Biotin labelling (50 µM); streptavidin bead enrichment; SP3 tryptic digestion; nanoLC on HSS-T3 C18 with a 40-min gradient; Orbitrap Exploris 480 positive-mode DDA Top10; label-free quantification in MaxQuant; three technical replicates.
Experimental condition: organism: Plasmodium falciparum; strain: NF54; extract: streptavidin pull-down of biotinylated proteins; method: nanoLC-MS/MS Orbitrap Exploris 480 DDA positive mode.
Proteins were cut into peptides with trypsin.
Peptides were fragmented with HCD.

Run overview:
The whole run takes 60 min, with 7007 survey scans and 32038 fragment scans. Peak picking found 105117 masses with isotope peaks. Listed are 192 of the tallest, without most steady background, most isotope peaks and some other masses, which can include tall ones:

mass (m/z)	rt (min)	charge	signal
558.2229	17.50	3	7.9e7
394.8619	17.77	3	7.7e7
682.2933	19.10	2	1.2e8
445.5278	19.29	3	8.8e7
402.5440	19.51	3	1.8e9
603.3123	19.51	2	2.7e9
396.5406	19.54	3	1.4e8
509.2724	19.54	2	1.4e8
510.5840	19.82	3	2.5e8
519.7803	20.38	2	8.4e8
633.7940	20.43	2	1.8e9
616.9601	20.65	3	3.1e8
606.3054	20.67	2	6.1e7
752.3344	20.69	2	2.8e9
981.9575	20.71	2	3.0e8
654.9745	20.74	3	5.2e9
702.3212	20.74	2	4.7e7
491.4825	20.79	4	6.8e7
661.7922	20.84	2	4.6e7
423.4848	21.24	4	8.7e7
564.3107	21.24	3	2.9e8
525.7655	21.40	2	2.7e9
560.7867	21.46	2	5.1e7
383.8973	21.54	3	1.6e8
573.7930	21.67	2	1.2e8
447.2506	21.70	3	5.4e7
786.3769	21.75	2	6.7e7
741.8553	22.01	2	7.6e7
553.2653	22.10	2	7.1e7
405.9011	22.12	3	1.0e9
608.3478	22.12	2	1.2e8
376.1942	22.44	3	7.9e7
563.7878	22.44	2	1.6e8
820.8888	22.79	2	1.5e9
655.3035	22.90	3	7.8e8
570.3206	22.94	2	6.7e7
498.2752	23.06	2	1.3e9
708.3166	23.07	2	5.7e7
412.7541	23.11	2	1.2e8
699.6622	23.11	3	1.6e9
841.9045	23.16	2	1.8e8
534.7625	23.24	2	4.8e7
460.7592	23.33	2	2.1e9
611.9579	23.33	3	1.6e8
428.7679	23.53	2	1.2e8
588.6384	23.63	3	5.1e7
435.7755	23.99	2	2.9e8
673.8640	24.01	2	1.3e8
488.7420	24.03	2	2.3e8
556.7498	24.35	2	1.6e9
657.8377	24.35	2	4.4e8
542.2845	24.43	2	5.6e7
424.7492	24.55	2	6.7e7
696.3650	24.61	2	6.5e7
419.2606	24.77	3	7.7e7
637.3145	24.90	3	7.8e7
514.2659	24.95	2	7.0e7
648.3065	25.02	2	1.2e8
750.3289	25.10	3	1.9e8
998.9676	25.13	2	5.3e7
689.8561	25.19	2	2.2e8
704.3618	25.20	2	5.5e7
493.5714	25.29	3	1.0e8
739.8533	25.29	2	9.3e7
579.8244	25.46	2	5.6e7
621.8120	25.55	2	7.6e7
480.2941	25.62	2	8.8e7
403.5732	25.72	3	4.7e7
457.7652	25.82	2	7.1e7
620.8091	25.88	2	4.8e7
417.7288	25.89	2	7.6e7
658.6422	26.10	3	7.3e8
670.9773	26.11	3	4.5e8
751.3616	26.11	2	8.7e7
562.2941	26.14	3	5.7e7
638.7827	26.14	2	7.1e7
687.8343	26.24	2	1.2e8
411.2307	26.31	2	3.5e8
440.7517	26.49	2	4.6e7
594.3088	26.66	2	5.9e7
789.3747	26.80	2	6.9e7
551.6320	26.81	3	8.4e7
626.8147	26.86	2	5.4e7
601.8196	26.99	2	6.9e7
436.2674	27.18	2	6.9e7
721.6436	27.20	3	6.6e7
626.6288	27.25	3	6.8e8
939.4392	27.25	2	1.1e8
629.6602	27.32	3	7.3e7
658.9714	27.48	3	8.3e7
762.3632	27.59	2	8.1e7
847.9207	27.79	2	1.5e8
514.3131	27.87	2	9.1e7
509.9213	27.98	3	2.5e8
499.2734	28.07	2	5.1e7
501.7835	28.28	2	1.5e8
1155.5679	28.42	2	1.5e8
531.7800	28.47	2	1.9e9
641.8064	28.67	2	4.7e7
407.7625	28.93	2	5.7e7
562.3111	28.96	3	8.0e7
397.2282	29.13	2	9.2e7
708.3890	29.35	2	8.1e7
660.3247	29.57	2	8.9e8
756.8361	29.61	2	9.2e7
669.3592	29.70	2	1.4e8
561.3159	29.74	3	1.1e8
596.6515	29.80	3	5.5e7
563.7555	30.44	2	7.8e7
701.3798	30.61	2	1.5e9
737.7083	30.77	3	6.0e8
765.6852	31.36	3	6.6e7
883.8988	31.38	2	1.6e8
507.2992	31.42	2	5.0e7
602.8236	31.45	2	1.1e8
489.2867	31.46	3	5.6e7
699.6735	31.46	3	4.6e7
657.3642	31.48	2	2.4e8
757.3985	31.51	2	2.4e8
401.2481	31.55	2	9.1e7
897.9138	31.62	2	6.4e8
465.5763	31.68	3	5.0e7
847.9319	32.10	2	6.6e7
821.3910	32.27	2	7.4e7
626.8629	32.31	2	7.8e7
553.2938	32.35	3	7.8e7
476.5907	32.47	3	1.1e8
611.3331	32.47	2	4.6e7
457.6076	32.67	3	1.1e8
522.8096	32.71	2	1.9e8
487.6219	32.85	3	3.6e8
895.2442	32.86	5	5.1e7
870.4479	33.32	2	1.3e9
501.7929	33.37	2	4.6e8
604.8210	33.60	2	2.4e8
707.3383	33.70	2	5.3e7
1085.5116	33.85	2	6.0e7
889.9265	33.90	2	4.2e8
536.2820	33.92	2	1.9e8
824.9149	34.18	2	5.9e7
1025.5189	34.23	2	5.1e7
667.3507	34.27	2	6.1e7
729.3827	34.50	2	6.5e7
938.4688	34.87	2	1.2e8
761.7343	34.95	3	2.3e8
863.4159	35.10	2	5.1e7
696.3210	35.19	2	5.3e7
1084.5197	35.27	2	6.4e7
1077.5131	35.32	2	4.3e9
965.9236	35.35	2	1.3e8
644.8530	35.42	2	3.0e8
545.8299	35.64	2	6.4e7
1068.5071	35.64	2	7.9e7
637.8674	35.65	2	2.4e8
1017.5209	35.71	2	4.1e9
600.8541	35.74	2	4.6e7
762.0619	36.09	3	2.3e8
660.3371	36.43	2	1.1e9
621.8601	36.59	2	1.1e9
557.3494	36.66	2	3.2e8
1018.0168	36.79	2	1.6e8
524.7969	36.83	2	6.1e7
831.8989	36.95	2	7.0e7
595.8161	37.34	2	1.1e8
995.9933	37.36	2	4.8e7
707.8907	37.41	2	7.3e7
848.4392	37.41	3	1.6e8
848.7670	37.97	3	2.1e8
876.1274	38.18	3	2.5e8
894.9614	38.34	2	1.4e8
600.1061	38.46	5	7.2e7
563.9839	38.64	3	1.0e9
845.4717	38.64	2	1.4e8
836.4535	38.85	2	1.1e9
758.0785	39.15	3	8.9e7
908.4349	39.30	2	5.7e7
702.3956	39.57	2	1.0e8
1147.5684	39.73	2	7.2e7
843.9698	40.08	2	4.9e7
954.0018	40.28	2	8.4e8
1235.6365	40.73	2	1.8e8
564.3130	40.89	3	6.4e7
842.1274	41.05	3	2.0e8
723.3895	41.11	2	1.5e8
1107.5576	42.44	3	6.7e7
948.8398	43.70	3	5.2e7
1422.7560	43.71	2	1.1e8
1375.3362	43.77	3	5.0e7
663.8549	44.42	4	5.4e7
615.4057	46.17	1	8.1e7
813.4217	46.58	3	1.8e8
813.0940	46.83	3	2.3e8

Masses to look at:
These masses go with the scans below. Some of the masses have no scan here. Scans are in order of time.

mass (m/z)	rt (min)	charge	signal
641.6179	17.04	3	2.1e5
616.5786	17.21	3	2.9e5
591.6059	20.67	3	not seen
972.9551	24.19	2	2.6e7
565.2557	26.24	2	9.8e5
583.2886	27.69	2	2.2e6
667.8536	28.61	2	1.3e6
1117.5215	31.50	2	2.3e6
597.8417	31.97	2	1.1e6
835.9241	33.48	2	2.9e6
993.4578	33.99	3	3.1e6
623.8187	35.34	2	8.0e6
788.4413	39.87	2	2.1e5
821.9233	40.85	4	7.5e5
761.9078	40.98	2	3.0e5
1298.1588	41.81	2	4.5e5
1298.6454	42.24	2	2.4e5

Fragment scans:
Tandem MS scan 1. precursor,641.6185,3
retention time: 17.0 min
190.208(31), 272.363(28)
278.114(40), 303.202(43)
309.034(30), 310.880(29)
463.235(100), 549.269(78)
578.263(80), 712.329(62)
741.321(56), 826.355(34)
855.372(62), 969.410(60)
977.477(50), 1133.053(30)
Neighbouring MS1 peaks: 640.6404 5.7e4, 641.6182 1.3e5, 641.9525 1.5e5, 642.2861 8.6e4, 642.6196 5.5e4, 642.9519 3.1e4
Labelled peaks: 463.235 [y4], 578.263 [y5], 549.269 [b4], 712.329 [b5], 855.372 [y7], 969.410 [y8], 741.321 [y6], 303.202 [y3], 278.114 [int. YN]
Top hit: KQEYYNQNNYDC[+57.0215]GVK (high, 99%)

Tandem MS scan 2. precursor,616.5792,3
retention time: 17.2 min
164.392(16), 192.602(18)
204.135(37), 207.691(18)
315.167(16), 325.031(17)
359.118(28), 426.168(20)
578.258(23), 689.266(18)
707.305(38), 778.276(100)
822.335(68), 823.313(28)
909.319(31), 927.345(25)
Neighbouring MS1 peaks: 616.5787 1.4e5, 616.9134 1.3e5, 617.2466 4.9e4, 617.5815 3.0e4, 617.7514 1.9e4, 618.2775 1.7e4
Labelled peaks: 778.276 [b7-H2O], 822.335 [y7], 707.305 [y6], 204.135 [y2], 909.319 [b8-H2O], 359.118 [int. DEN], 578.258 [y5], 315.167 [y3-H2O]
Top hit: ENGEHNDMVDENMEGK (fairly high, 90%)

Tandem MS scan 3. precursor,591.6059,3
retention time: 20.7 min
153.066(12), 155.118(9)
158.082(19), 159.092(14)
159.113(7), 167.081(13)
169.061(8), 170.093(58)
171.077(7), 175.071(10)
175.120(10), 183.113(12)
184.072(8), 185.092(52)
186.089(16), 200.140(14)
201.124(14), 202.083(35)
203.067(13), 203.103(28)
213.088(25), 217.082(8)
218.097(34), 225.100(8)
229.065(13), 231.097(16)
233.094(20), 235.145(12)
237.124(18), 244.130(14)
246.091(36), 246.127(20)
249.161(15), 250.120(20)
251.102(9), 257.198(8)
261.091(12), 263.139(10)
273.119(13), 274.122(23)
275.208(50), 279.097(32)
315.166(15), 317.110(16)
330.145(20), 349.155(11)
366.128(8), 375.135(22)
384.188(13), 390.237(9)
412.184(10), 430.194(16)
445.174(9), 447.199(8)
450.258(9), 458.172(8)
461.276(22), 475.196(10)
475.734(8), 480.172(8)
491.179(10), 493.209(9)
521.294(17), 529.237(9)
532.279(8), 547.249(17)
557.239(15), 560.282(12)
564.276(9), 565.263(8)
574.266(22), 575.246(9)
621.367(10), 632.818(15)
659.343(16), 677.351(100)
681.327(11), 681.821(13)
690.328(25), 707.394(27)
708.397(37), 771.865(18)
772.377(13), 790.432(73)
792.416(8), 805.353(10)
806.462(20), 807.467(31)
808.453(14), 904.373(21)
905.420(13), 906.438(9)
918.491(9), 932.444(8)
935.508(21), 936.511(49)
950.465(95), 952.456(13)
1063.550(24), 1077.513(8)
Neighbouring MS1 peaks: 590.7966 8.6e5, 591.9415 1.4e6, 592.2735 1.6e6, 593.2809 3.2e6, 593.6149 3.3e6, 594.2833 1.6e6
Labelled peaks: 677.351 [y6], 950.465 [y8], 790.432 [y7], 275.208 [y2], 203.103 [a2], 213.088 [b2-H2O], 690.328 [y12++], 1063.550 [y9], 461.276 [y4], 771.865 [y13++], 317.110 [int. DSN], 430.194 [int. DSNL], 231.097 [b2], 659.343 [y6-H2O], 632.818 [y11++], 315.166 [int. SNL], 681.821 [y12-NH3++], 681.327 [y12-H2O++], 805.353 [b14-NH3++], 475.196 [int. SNLC[+57.0215]], 491.179 [b4-H2O], 390.237 [y3], 480.172 [int. YDSN], 932.444 [y8-H2O], 257.198 [y2-H2O], 366.128 [int. YDS], 532.279 [y9++], 475.734 [y8++]
Top hit: ETYDSNLC[+57.0215]ISEADKK (high, 99%)
Likely also present: NMEVSVATTTK (2+), giving 246.091 [b2], 375.135 [b3], 450.258 [y4], 521.294 [y5], 707.394 [y7], 806.462 [y8], 935.508 [y9]

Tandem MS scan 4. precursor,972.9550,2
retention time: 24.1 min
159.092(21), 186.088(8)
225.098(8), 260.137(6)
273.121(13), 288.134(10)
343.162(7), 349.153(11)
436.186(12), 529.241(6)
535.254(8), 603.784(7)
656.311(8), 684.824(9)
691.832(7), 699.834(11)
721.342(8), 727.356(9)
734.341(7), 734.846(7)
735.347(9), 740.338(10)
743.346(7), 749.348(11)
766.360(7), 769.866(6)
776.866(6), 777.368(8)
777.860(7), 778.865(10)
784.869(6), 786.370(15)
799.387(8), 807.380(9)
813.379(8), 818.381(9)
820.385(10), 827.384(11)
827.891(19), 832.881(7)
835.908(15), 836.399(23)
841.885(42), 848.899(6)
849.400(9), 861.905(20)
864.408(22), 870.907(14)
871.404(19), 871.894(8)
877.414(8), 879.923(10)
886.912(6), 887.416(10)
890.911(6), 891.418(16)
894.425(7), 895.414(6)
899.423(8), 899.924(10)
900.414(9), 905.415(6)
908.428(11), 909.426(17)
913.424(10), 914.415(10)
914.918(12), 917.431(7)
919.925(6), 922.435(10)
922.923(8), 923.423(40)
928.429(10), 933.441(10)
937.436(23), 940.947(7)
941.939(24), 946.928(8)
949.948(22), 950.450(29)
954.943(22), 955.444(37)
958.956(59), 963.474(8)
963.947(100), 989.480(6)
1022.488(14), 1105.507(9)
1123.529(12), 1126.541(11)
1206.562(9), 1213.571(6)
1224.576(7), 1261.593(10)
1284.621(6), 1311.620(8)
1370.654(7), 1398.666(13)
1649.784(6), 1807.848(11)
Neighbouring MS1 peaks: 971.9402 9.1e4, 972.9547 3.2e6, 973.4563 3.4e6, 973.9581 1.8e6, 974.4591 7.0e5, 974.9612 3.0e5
Labelled peaks: no assignments
Top hit: unassigned

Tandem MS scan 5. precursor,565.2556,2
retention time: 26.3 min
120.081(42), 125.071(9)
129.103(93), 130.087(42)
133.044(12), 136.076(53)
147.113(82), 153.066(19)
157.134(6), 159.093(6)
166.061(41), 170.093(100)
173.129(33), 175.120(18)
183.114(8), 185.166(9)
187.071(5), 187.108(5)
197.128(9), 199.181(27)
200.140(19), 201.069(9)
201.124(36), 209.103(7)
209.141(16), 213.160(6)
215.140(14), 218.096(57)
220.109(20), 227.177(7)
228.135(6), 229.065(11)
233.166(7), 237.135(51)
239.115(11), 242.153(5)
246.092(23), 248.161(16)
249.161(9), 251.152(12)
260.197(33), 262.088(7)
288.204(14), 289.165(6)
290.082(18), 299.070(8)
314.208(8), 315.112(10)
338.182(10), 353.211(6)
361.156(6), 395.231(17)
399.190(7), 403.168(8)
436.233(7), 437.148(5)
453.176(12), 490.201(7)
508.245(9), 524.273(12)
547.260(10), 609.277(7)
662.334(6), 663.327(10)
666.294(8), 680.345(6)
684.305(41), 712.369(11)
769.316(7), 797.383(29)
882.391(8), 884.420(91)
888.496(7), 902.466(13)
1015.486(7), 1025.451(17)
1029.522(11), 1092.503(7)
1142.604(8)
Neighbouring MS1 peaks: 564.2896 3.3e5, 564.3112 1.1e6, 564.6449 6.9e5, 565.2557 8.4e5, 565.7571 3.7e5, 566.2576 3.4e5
Labelled peaks: 129.103 [y1-H2O], 884.420 [y7], 147.113 [y1], 218.096 [a2], 130.087 [y1-NH3], 120.081 [immonium F], 684.305 [y5], 797.383 [y6], 246.092 [b2], 395.231 [y3], 248.161 [y2], 524.273 [y4], 133.044 [immonium C(cam)], 229.065 [b2-NH3], 315.112 [b3-H2O], 666.294 [y5-H2O], 403.168 [int. IC[+57.0215]E], 490.201 [int. SIC[+57.0215]E], 361.156 [int. SIC[+57.0215]], 437.148 [int. C[+57.0215]EF]
Top hit: NMSIC[+57.0215]EFTK (high, 99%)

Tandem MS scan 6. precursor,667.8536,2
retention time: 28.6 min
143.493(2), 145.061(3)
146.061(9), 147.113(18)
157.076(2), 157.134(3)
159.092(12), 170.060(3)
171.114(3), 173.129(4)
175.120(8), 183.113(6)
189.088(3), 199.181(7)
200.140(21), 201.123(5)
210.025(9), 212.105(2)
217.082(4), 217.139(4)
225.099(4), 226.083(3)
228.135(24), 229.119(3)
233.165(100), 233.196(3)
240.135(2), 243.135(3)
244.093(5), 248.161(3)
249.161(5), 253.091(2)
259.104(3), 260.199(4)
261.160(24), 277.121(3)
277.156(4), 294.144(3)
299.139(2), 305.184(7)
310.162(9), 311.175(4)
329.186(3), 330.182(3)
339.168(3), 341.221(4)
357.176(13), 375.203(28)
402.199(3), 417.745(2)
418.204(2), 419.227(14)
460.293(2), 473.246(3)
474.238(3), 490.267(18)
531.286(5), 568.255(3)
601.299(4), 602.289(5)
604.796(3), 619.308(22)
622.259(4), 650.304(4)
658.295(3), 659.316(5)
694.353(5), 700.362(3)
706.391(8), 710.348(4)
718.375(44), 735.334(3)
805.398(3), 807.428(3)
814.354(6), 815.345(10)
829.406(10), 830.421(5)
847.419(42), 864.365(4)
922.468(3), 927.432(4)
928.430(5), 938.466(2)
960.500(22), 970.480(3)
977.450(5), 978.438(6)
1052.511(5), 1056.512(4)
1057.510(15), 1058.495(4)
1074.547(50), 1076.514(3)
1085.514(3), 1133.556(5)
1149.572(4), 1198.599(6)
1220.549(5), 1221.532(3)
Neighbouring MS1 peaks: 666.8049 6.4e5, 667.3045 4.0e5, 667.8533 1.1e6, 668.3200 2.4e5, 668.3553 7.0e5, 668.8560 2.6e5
Labelled peaks: 233.165 [a2], 1074.547 [y10], 718.375 [y7], 847.419 [y8], 375.203 [b3], 261.160 [b2], 228.135 [int. IN], 960.500 [y9], 619.308 [y6], 200.140 [int. IN-CO], 147.113 [y1], 490.267 [y5], 1057.510 [y10-NH3], 419.227 [y4], 357.176 [int. NLE], 829.406 [y8-H2O], 305.184 [y3], 201.123 [int. EV-CO], 341.221 [int. INL], 601.299 [y6-H2O], 248.161 [y2], 700.362 [y7-H2O], 339.168 [int. NLE-H2O], 402.199 [y4-NH3], 243.135 [int. LE], 229.119 [int. EV]
Top hit: FINLEVEANGTK (high, 99%)

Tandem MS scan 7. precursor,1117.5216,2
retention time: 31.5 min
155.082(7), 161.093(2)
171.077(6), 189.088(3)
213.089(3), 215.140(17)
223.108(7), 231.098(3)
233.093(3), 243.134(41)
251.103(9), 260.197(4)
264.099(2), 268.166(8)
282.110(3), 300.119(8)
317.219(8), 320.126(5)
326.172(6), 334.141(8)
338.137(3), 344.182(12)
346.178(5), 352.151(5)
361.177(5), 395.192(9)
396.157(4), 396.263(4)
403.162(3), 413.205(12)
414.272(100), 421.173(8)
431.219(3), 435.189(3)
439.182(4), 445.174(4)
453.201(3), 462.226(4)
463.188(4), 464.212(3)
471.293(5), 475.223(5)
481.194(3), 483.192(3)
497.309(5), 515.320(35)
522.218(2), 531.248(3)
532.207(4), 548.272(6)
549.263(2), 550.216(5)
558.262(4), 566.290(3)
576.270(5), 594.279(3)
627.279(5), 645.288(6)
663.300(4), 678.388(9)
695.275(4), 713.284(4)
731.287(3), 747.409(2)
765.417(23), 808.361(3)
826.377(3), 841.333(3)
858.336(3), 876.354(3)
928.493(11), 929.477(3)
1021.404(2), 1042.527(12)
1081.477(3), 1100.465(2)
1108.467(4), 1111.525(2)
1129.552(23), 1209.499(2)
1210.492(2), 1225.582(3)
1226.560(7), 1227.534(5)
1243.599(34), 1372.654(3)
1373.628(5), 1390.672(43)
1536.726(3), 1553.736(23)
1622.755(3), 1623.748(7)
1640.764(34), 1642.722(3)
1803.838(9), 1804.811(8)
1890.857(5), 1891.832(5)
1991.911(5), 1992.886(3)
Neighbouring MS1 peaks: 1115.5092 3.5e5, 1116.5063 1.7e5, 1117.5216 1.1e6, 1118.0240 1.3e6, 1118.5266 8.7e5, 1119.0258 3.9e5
Labelled peaks: 414.272 [y4], 1390.672 [y12], 243.134 [b2], 515.320 [y5], 1640.764 [y14], 1243.599 [y11], 765.417 [y7], 1553.736 [y13], 1129.552 [y10], 215.140 [a2], 413.205 [b4-H2O], 344.182 [b3], 1042.527 [y9], 678.388 [y6], 1803.838 [y15], 251.103 [int. SY], 334.141 [int. TSY-H2O], 268.166 [int. PGL], 317.219 [y3], 223.108 [int. SY-CO], 155.082 [int. PG], 1623.748 [y14-NH3], 1226.560 [y11-NH3], 171.077 [int. TS-H2O], 326.172 [b3-H2O], 1890.857 [y16], 497.309 [y5-H2O], 320.126 [int. SYS-H2O], 352.151 [int. TSY], 1991.911 [y17], 1373.628 [y12-NH3], 576.270 [b5-H2O], 439.182 [int. TSYS], 260.197 [y2], 396.263 [y4-H2O], 663.300 [b6-H2O], 431.219 [b4], 1622.755 [y14-H2O], 594.279 [b5], 213.089 [int. ET-H2O], 338.137 [int. SYS], 231.098 [int. ET], 233.093 [int. SY-H2O], 1372.654 [y12-H2O], 189.088 [int. TS], 481.194 [int. ETSY], 1225.582 [y11-H2O], 747.409 [y7-H2O], 161.093 [int. TS-CO]
Top hit: IETSYSYFNSNYSYTPGLK (high, 99%)

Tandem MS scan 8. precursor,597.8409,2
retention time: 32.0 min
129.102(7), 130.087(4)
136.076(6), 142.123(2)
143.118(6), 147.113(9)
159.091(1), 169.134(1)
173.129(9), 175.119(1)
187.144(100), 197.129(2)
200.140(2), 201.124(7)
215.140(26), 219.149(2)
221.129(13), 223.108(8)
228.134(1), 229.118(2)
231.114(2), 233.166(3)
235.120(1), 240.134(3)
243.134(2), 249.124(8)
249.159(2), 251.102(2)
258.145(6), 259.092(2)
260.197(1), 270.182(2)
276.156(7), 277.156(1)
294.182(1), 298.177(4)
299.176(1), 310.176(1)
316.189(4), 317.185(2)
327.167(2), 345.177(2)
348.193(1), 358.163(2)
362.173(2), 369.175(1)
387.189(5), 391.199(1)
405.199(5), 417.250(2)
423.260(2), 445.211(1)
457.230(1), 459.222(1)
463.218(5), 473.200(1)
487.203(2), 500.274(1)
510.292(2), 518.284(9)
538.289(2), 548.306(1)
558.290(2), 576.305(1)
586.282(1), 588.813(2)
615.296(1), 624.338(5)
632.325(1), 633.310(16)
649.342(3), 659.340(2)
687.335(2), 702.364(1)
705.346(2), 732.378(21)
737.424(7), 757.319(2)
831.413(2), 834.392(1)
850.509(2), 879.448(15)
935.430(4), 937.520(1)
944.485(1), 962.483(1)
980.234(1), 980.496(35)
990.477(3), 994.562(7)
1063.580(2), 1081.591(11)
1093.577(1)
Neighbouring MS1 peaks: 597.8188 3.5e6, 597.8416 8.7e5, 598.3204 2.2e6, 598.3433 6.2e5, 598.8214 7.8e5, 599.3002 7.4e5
Labelled peaks: 1081.591 [y10], 173.129 [a2], 147.113 [y1], 201.124 [b2], 994.562 [y9], 737.424 [y6], 129.102 [y1-H2O], 136.076 [immonium Y], 258.145 [b3], 624.338 [y5], 130.087 [y1-NH3], 240.134 [b3-H2O], 327.167 [b4-H2O], 510.292 [y4], 417.250 [y7-NH3++], 850.509 [y7], 1063.580 [y10-H2O], 345.177 [b4], 317.185 [a4], 423.260 [y3], 937.520 [y8], 260.197 [y2]
Top hit: ISGSILNSYLK (high, 99%)
Likely also present: TLTFVDLEEK (2+), giving 215.140 [b2], 276.156 [y2], 316.189 [b3], 405.199 [y3], 518.284 [y4], 633.310 [y5], 732.378 [y6], 879.448 [y7], 980.496 [y8], 1093.577 [y9]

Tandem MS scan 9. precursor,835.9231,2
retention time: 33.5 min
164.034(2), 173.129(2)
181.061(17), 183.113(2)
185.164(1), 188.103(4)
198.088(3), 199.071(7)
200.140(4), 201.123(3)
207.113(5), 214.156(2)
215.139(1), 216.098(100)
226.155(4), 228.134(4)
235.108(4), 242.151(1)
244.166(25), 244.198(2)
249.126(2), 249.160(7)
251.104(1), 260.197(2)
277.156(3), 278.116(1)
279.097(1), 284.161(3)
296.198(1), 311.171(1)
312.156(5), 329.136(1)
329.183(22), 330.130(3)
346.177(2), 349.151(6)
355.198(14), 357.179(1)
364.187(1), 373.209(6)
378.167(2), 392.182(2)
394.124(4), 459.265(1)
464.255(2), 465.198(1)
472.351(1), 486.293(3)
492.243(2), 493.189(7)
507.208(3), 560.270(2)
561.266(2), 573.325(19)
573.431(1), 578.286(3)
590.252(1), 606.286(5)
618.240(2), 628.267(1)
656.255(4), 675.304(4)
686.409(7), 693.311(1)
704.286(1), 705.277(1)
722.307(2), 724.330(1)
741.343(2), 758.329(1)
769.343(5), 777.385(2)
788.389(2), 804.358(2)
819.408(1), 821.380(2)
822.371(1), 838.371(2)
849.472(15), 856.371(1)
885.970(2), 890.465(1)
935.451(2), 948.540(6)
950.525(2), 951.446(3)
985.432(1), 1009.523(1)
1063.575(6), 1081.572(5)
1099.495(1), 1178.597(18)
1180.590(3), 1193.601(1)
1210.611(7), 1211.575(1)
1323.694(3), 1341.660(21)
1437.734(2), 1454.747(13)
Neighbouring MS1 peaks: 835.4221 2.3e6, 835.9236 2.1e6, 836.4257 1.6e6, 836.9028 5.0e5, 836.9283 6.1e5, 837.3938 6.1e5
Labelled peaks: no assignments
Top hit: unassigned

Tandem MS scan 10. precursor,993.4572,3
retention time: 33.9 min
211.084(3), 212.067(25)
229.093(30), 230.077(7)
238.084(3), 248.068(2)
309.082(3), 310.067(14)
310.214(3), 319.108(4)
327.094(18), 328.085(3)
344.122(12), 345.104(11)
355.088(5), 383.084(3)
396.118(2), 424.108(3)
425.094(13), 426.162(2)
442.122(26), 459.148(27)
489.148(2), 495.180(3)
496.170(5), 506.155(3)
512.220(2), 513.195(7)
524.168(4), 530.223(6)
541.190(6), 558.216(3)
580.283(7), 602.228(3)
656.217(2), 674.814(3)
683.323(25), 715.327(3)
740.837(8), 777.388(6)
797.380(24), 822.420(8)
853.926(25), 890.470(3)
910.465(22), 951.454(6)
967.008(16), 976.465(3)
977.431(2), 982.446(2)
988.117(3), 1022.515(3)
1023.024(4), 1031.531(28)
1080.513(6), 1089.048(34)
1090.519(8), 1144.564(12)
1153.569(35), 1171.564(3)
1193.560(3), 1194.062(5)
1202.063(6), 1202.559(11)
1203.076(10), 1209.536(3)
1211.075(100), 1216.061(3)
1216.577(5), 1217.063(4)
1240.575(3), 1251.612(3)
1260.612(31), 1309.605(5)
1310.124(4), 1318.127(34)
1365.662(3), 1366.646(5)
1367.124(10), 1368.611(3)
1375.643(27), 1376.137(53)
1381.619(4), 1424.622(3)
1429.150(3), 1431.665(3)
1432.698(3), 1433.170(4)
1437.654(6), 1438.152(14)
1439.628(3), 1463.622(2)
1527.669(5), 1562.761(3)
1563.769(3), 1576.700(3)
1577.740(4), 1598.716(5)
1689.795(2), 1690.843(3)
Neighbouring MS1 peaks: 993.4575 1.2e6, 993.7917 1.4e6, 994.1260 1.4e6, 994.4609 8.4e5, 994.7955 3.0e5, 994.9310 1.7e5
Labelled peaks: 1211.075 [y19++], 1376.137 [y22++ 13C], 1153.569 [y18++], 1318.127 [y21++], 1089.048 [y17++], 1260.612 [y20++], 229.093 [b2], 1031.531 [y16++], 1375.643 [y22++], 459.148 [b4], 442.122 [b4-NH3], 853.926 [y13++], 683.323 [y10++], 212.067 [b2-NH3], 797.380 [y12++], 910.465 [y14++], 327.094 [b3-NH3], 967.008 [y15++], 1144.564 [y18-H2O++], 344.122 [b3], 1202.559 [y19-NH3++], 345.104 [int. NDD], 1367.124 [y22-NH3++], 740.837 [y11++], 822.420 [y6], 230.077 [int. ND], 580.283 [y4], 951.454 [y7], 530.223 [a5], 1080.513 [y8], 1202.063 [y19-H2O++], 541.190 [b5-NH3], 1309.605 [y21-NH3++], 1366.646 [y22-H2O++], 1023.024 [y16-NH3++], 1209.536 [y9], 558.216 [b5], 1365.662 [y10], 1022.515 [y16-H2O++], 674.814 [y10-NH3++], 1251.612 [y20-H2O++], 211.084 [b2-H2O], 1463.622 [y11-NH3], 1689.795 [y13-NH3], 656.217 [b6-NH3], 489.148 [int. DEDE]
Top hit: NNDDVDEDELLIIDREEELEQNYR (high, 99%)

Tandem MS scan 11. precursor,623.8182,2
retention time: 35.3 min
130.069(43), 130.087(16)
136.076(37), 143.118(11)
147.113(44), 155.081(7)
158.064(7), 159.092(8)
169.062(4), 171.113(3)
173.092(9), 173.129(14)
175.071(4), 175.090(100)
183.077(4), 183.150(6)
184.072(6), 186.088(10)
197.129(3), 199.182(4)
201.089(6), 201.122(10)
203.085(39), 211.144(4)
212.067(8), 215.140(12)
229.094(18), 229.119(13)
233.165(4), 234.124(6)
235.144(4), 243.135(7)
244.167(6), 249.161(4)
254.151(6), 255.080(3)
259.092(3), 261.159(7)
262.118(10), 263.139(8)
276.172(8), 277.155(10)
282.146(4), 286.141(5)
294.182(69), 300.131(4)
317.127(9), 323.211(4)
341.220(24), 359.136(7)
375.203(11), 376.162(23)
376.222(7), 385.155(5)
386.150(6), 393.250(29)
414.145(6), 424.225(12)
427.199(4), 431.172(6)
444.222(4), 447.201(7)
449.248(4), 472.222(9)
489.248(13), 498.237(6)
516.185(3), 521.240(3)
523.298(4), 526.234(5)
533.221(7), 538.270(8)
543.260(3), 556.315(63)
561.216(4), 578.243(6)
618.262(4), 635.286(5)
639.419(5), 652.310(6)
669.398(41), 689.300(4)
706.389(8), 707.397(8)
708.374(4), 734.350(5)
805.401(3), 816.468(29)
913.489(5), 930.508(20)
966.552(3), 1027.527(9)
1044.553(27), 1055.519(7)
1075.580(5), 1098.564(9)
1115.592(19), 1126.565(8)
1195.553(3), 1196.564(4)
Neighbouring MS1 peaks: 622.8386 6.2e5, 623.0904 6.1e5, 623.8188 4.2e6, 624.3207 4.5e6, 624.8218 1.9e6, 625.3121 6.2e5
Labelled peaks: 175.090 [a2], 294.182 [y2], 556.315 [y4], 147.113 [y1], 669.398 [y5], 203.085 [b2], 136.076 [immonium Y], 393.250 [y3], 816.468 [y6], 1044.553 [y8], 376.162 [int. NNF], 930.508 [y7], 1115.592 [y9], 229.094 [int. NN], 130.087 [y1-NH3], 489.248 [int. NNFI], 424.225 [int. FIY], 375.203 [int. NFI], 277.155 [y2-NH3], 262.118 [int. NF], 186.088 [int. AN], 317.127 [b3], 1098.564 [y9-NH3], 1027.527 [y8-NH3], 276.172 [y2-H2O], 263.139 [int. YV], 538.270 [int. NFIY], 261.159 [int. FI], 447.201 [int. ANNF], 376.222 [y3-NH3], 414.145 [b4-NH3], 234.124 [int. NF-CO], 431.172 [b4], 578.243 [b5], 913.489 [y7-NH3], 233.165 [int. FI-CO], 235.144 [int. YV-CO], 561.216 [b5-NH3], 300.131 [int. ANN]
Top hit: MANNFIYVFK (high, 99%)

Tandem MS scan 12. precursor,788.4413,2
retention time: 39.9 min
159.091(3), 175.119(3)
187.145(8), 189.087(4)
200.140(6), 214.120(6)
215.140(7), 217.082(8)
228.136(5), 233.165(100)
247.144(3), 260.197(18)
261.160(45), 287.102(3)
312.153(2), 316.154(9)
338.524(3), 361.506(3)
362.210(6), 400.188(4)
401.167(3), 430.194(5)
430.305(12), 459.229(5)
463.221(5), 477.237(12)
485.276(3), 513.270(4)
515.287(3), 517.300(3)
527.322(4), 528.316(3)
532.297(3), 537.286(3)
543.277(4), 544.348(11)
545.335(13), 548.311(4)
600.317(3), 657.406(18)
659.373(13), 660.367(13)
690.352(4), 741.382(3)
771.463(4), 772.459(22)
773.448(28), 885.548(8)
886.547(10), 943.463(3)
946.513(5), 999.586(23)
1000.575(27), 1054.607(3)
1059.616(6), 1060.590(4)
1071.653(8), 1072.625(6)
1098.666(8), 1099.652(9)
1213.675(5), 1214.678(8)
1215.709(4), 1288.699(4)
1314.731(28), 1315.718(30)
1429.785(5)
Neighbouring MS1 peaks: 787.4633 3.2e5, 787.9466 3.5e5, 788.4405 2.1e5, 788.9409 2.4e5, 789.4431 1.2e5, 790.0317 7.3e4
Labelled peaks: 233.165 [a2], 261.160 [b2], 1315.718 [y12], 1000.575 [y9], 772.459 [y7], 260.197 [y2], 659.373 [y6], 477.237 [b4], 430.305 [y4], 544.348 [y5], 316.154 [int. TDV], 1099.652 [y10], 1214.678 [y11], 187.145 [int. IT-CO], 885.548 [y8], 217.082 [int. TD], 215.140 [int. IT], 362.210 [b3], 459.229 [b4-H2O], 1429.785 [b13], 189.087 [int. TD-CO], 400.188 [int. LDNG], 527.322 [y5-NH3], 287.102 [int. DNG]
Top hit: FITDVN[+0.9840]ILDNGIIK (very low, 35%); or FITDVNILDNGIIK isolated at M+1 (very low, 30%); or FITDVNILDN[+0.9840]GIIK (very low, 30%)

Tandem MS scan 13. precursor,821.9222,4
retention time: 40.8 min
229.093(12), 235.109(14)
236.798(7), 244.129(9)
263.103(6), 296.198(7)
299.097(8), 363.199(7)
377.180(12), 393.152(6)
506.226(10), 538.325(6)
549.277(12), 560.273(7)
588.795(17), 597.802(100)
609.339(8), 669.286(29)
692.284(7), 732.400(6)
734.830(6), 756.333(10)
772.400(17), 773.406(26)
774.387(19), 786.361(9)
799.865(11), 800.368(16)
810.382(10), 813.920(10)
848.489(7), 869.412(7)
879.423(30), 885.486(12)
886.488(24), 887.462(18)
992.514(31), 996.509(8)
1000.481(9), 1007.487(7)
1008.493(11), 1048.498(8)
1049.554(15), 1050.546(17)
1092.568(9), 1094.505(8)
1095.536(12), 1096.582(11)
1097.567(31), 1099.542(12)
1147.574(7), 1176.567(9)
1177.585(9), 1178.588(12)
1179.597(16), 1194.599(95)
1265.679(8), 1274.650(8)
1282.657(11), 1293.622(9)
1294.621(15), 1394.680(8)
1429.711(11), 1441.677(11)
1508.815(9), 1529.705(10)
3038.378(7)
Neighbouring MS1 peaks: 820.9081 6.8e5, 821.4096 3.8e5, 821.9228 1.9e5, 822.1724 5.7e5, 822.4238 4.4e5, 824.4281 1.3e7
Labelled peaks: 597.802 [y10++], 1194.599 [y10], 992.514 [b8], 879.423 [b7], 669.286 [b5], 588.795 [y10-H2O++], 1179.597 [y10-NH3 13C2], 235.109 [a2], 1178.588 [y10-NH3 13C], 549.277 [y9++], 506.226 [b4], 1293.622 [b11], 244.129 [int. DK], 1000.481 [y8], 1177.585 [y10-NH3], 1176.567 [y10-H2O], 996.509 [y17++], 538.325 [int. PIIVD], 263.103 [b2]
Top hit: DFDKYPIIVDSNEQILSLPPIINC[+57.0215]DHTK (fairly high, 90%)
Likely also present: LSFDEYIYFVSTR (2+), giving 363.199 [y3], 609.339 [y5], 772.400 [y6], 885.486 [y7]

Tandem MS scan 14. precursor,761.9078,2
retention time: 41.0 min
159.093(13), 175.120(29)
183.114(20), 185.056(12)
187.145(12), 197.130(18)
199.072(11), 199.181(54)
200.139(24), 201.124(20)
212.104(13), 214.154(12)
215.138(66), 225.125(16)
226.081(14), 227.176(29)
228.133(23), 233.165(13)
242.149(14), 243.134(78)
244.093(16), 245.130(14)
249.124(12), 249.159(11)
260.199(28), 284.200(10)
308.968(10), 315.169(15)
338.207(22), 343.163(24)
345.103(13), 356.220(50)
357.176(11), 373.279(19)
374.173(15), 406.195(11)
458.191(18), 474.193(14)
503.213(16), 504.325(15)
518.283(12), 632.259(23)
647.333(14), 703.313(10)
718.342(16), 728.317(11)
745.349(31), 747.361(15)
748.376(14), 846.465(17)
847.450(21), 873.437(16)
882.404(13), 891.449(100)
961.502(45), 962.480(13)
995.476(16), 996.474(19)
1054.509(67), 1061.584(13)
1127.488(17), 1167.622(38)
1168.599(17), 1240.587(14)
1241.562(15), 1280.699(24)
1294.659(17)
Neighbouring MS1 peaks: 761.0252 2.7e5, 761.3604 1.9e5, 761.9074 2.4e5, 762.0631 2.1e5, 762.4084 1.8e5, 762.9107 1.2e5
Labelled peaks: 891.449 [y7], 243.134 [b2], 1054.509 [y8], 215.138 [a2], 356.220 [b3], 260.199 [y2], 1280.699 [y10], 632.259 [int. PFEEE], 338.207 [b3-H2O], 225.125 [b2-H2O], 503.213 [int. PFEE], 873.437 [y7-H2O], 374.173 [int. PFE], 647.333 [y5], 518.283 [y4]
Top hit: ELLLYPFEEELK (high, 99%)

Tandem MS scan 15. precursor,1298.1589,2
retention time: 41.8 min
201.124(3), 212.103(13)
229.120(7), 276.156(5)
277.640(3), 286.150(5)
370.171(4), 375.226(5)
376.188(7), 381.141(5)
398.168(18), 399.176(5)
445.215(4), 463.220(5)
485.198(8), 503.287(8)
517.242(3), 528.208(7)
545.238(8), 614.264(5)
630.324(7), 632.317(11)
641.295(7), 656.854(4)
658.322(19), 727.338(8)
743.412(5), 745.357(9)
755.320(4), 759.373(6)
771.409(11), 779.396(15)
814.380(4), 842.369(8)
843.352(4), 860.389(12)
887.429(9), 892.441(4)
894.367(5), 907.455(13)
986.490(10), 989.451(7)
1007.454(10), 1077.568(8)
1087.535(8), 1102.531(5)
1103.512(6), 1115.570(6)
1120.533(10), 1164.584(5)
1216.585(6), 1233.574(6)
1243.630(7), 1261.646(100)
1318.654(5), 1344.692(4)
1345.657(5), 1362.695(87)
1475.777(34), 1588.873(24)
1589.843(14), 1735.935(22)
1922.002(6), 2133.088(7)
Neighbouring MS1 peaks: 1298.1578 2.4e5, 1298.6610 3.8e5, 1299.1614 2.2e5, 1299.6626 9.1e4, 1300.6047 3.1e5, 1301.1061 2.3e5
Labelled peaks: 1261.646 [y11], 1362.695 [y12], 1475.777 [y13], 1588.873 [y14], 1735.935 [y15], 658.322 [int. PNGEFL], 398.168 [int. PNGE], 779.396 [y6], 212.103 [int. PN], 907.455 [y7], 860.389 [b8], 1007.454 [b9], 1120.533 [b10], 545.238 [int. PNGEF], 503.287 [y4], 842.369 [b8-H2O], 1077.568 [y9], 376.188 [b3], 989.451 [b9-H2O], 1243.630 [y11-H2O], 630.324 [int. PSGIQF], 229.120 [b2], 2133.088 [y19], 1922.002 [y17], 1216.585 [b11-NH3], 1103.512 [b10-NH3], 1102.531 [b10-H2O], 1164.584 [y10], 276.156 [y2], 1345.657 [y12-NH3], 375.226 [y3], 463.220 [b4], 445.215 [b4-H2O], 1344.692 [y12-H2O], 843.352 [b8-NH3], 201.124 [a2]
Top hit: IDFSPNGEFLITPSGIQFEQVEK (high, 99%)

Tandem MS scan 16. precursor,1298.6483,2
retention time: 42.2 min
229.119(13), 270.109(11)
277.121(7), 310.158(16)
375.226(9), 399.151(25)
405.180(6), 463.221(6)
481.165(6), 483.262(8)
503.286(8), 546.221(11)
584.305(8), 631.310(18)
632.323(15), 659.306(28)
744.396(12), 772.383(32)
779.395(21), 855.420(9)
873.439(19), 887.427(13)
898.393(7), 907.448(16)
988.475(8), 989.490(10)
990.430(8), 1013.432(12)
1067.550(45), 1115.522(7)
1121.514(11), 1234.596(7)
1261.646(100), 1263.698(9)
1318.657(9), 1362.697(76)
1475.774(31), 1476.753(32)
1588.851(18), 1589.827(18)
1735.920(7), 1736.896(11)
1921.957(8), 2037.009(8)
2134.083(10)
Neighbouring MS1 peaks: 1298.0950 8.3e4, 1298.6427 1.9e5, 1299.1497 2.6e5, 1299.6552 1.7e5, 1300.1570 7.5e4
Against scan 15, this peptide measures about 0.98 Da heavier. Recurring here: that scan's y4, y6, y7, y11, y12, y13, y14 and y15. Moved by the same mass: that scan's b10 to 1121.514, y19 to 2134.083.
Labelled peaks: 1261.646 [y11], 1362.697 [y12], 1067.550 [y19++], 1475.774 [y13], 659.306 [int. PN[+0.9840]GEFL], 399.151 [int. PN[+0.9840]GE], 779.395 [y6], 1588.851 [y14], 907.448 [y7], 632.323 [y5], 229.119 [b2], 270.109 [int. PN[+0.9840]G], 546.221 [int. PN[+0.9840]GEF], 1121.514 [b10], 2134.083 [y19], 375.226 [y3], 2037.009 [y18], 1921.957 [y17], 503.286 [y4], 990.430 [b9-H2O], 1735.920 [y15], 1234.596 [b11], 463.221 [b4], 405.180 [int. QFE]
Top hit: IDFSPN[+0.9840]GEFLITPSGIQFEQVEK (fairly high, 95%)

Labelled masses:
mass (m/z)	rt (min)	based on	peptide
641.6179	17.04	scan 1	KQEYYNQNNYDC[+57.0215]GVK
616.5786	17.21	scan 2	ENGEHNDMVDENMEGK
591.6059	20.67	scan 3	ETYDSNLC[+57.0215]ISEADKK
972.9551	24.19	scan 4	not assigned
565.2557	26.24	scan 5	NMSIC[+57.0215]EFTK
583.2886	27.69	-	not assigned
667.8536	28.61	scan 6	FINLEVEANGTK
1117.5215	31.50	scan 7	IETSYSYFNSNYSYTPGLK
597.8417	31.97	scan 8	ISGSILNSYLK
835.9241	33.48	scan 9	not assigned
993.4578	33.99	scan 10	NNDDVDEDELLIIDREEELEQNYR
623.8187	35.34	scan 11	MANNFIYVFK
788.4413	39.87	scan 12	FITDVN[+0.9840]ILDNGIIK (modification uncertain)
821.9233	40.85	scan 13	DFDKYPIIVDSNEQILSLPPIINC[+57.0215]DHTK
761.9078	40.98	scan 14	ELLLYPFEEELK
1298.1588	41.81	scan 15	IDFSPNGEFLITPSGIQFEQVEK
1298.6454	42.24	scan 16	IDFSPN[+0.9840]GEFLITPSGIQFEQVEK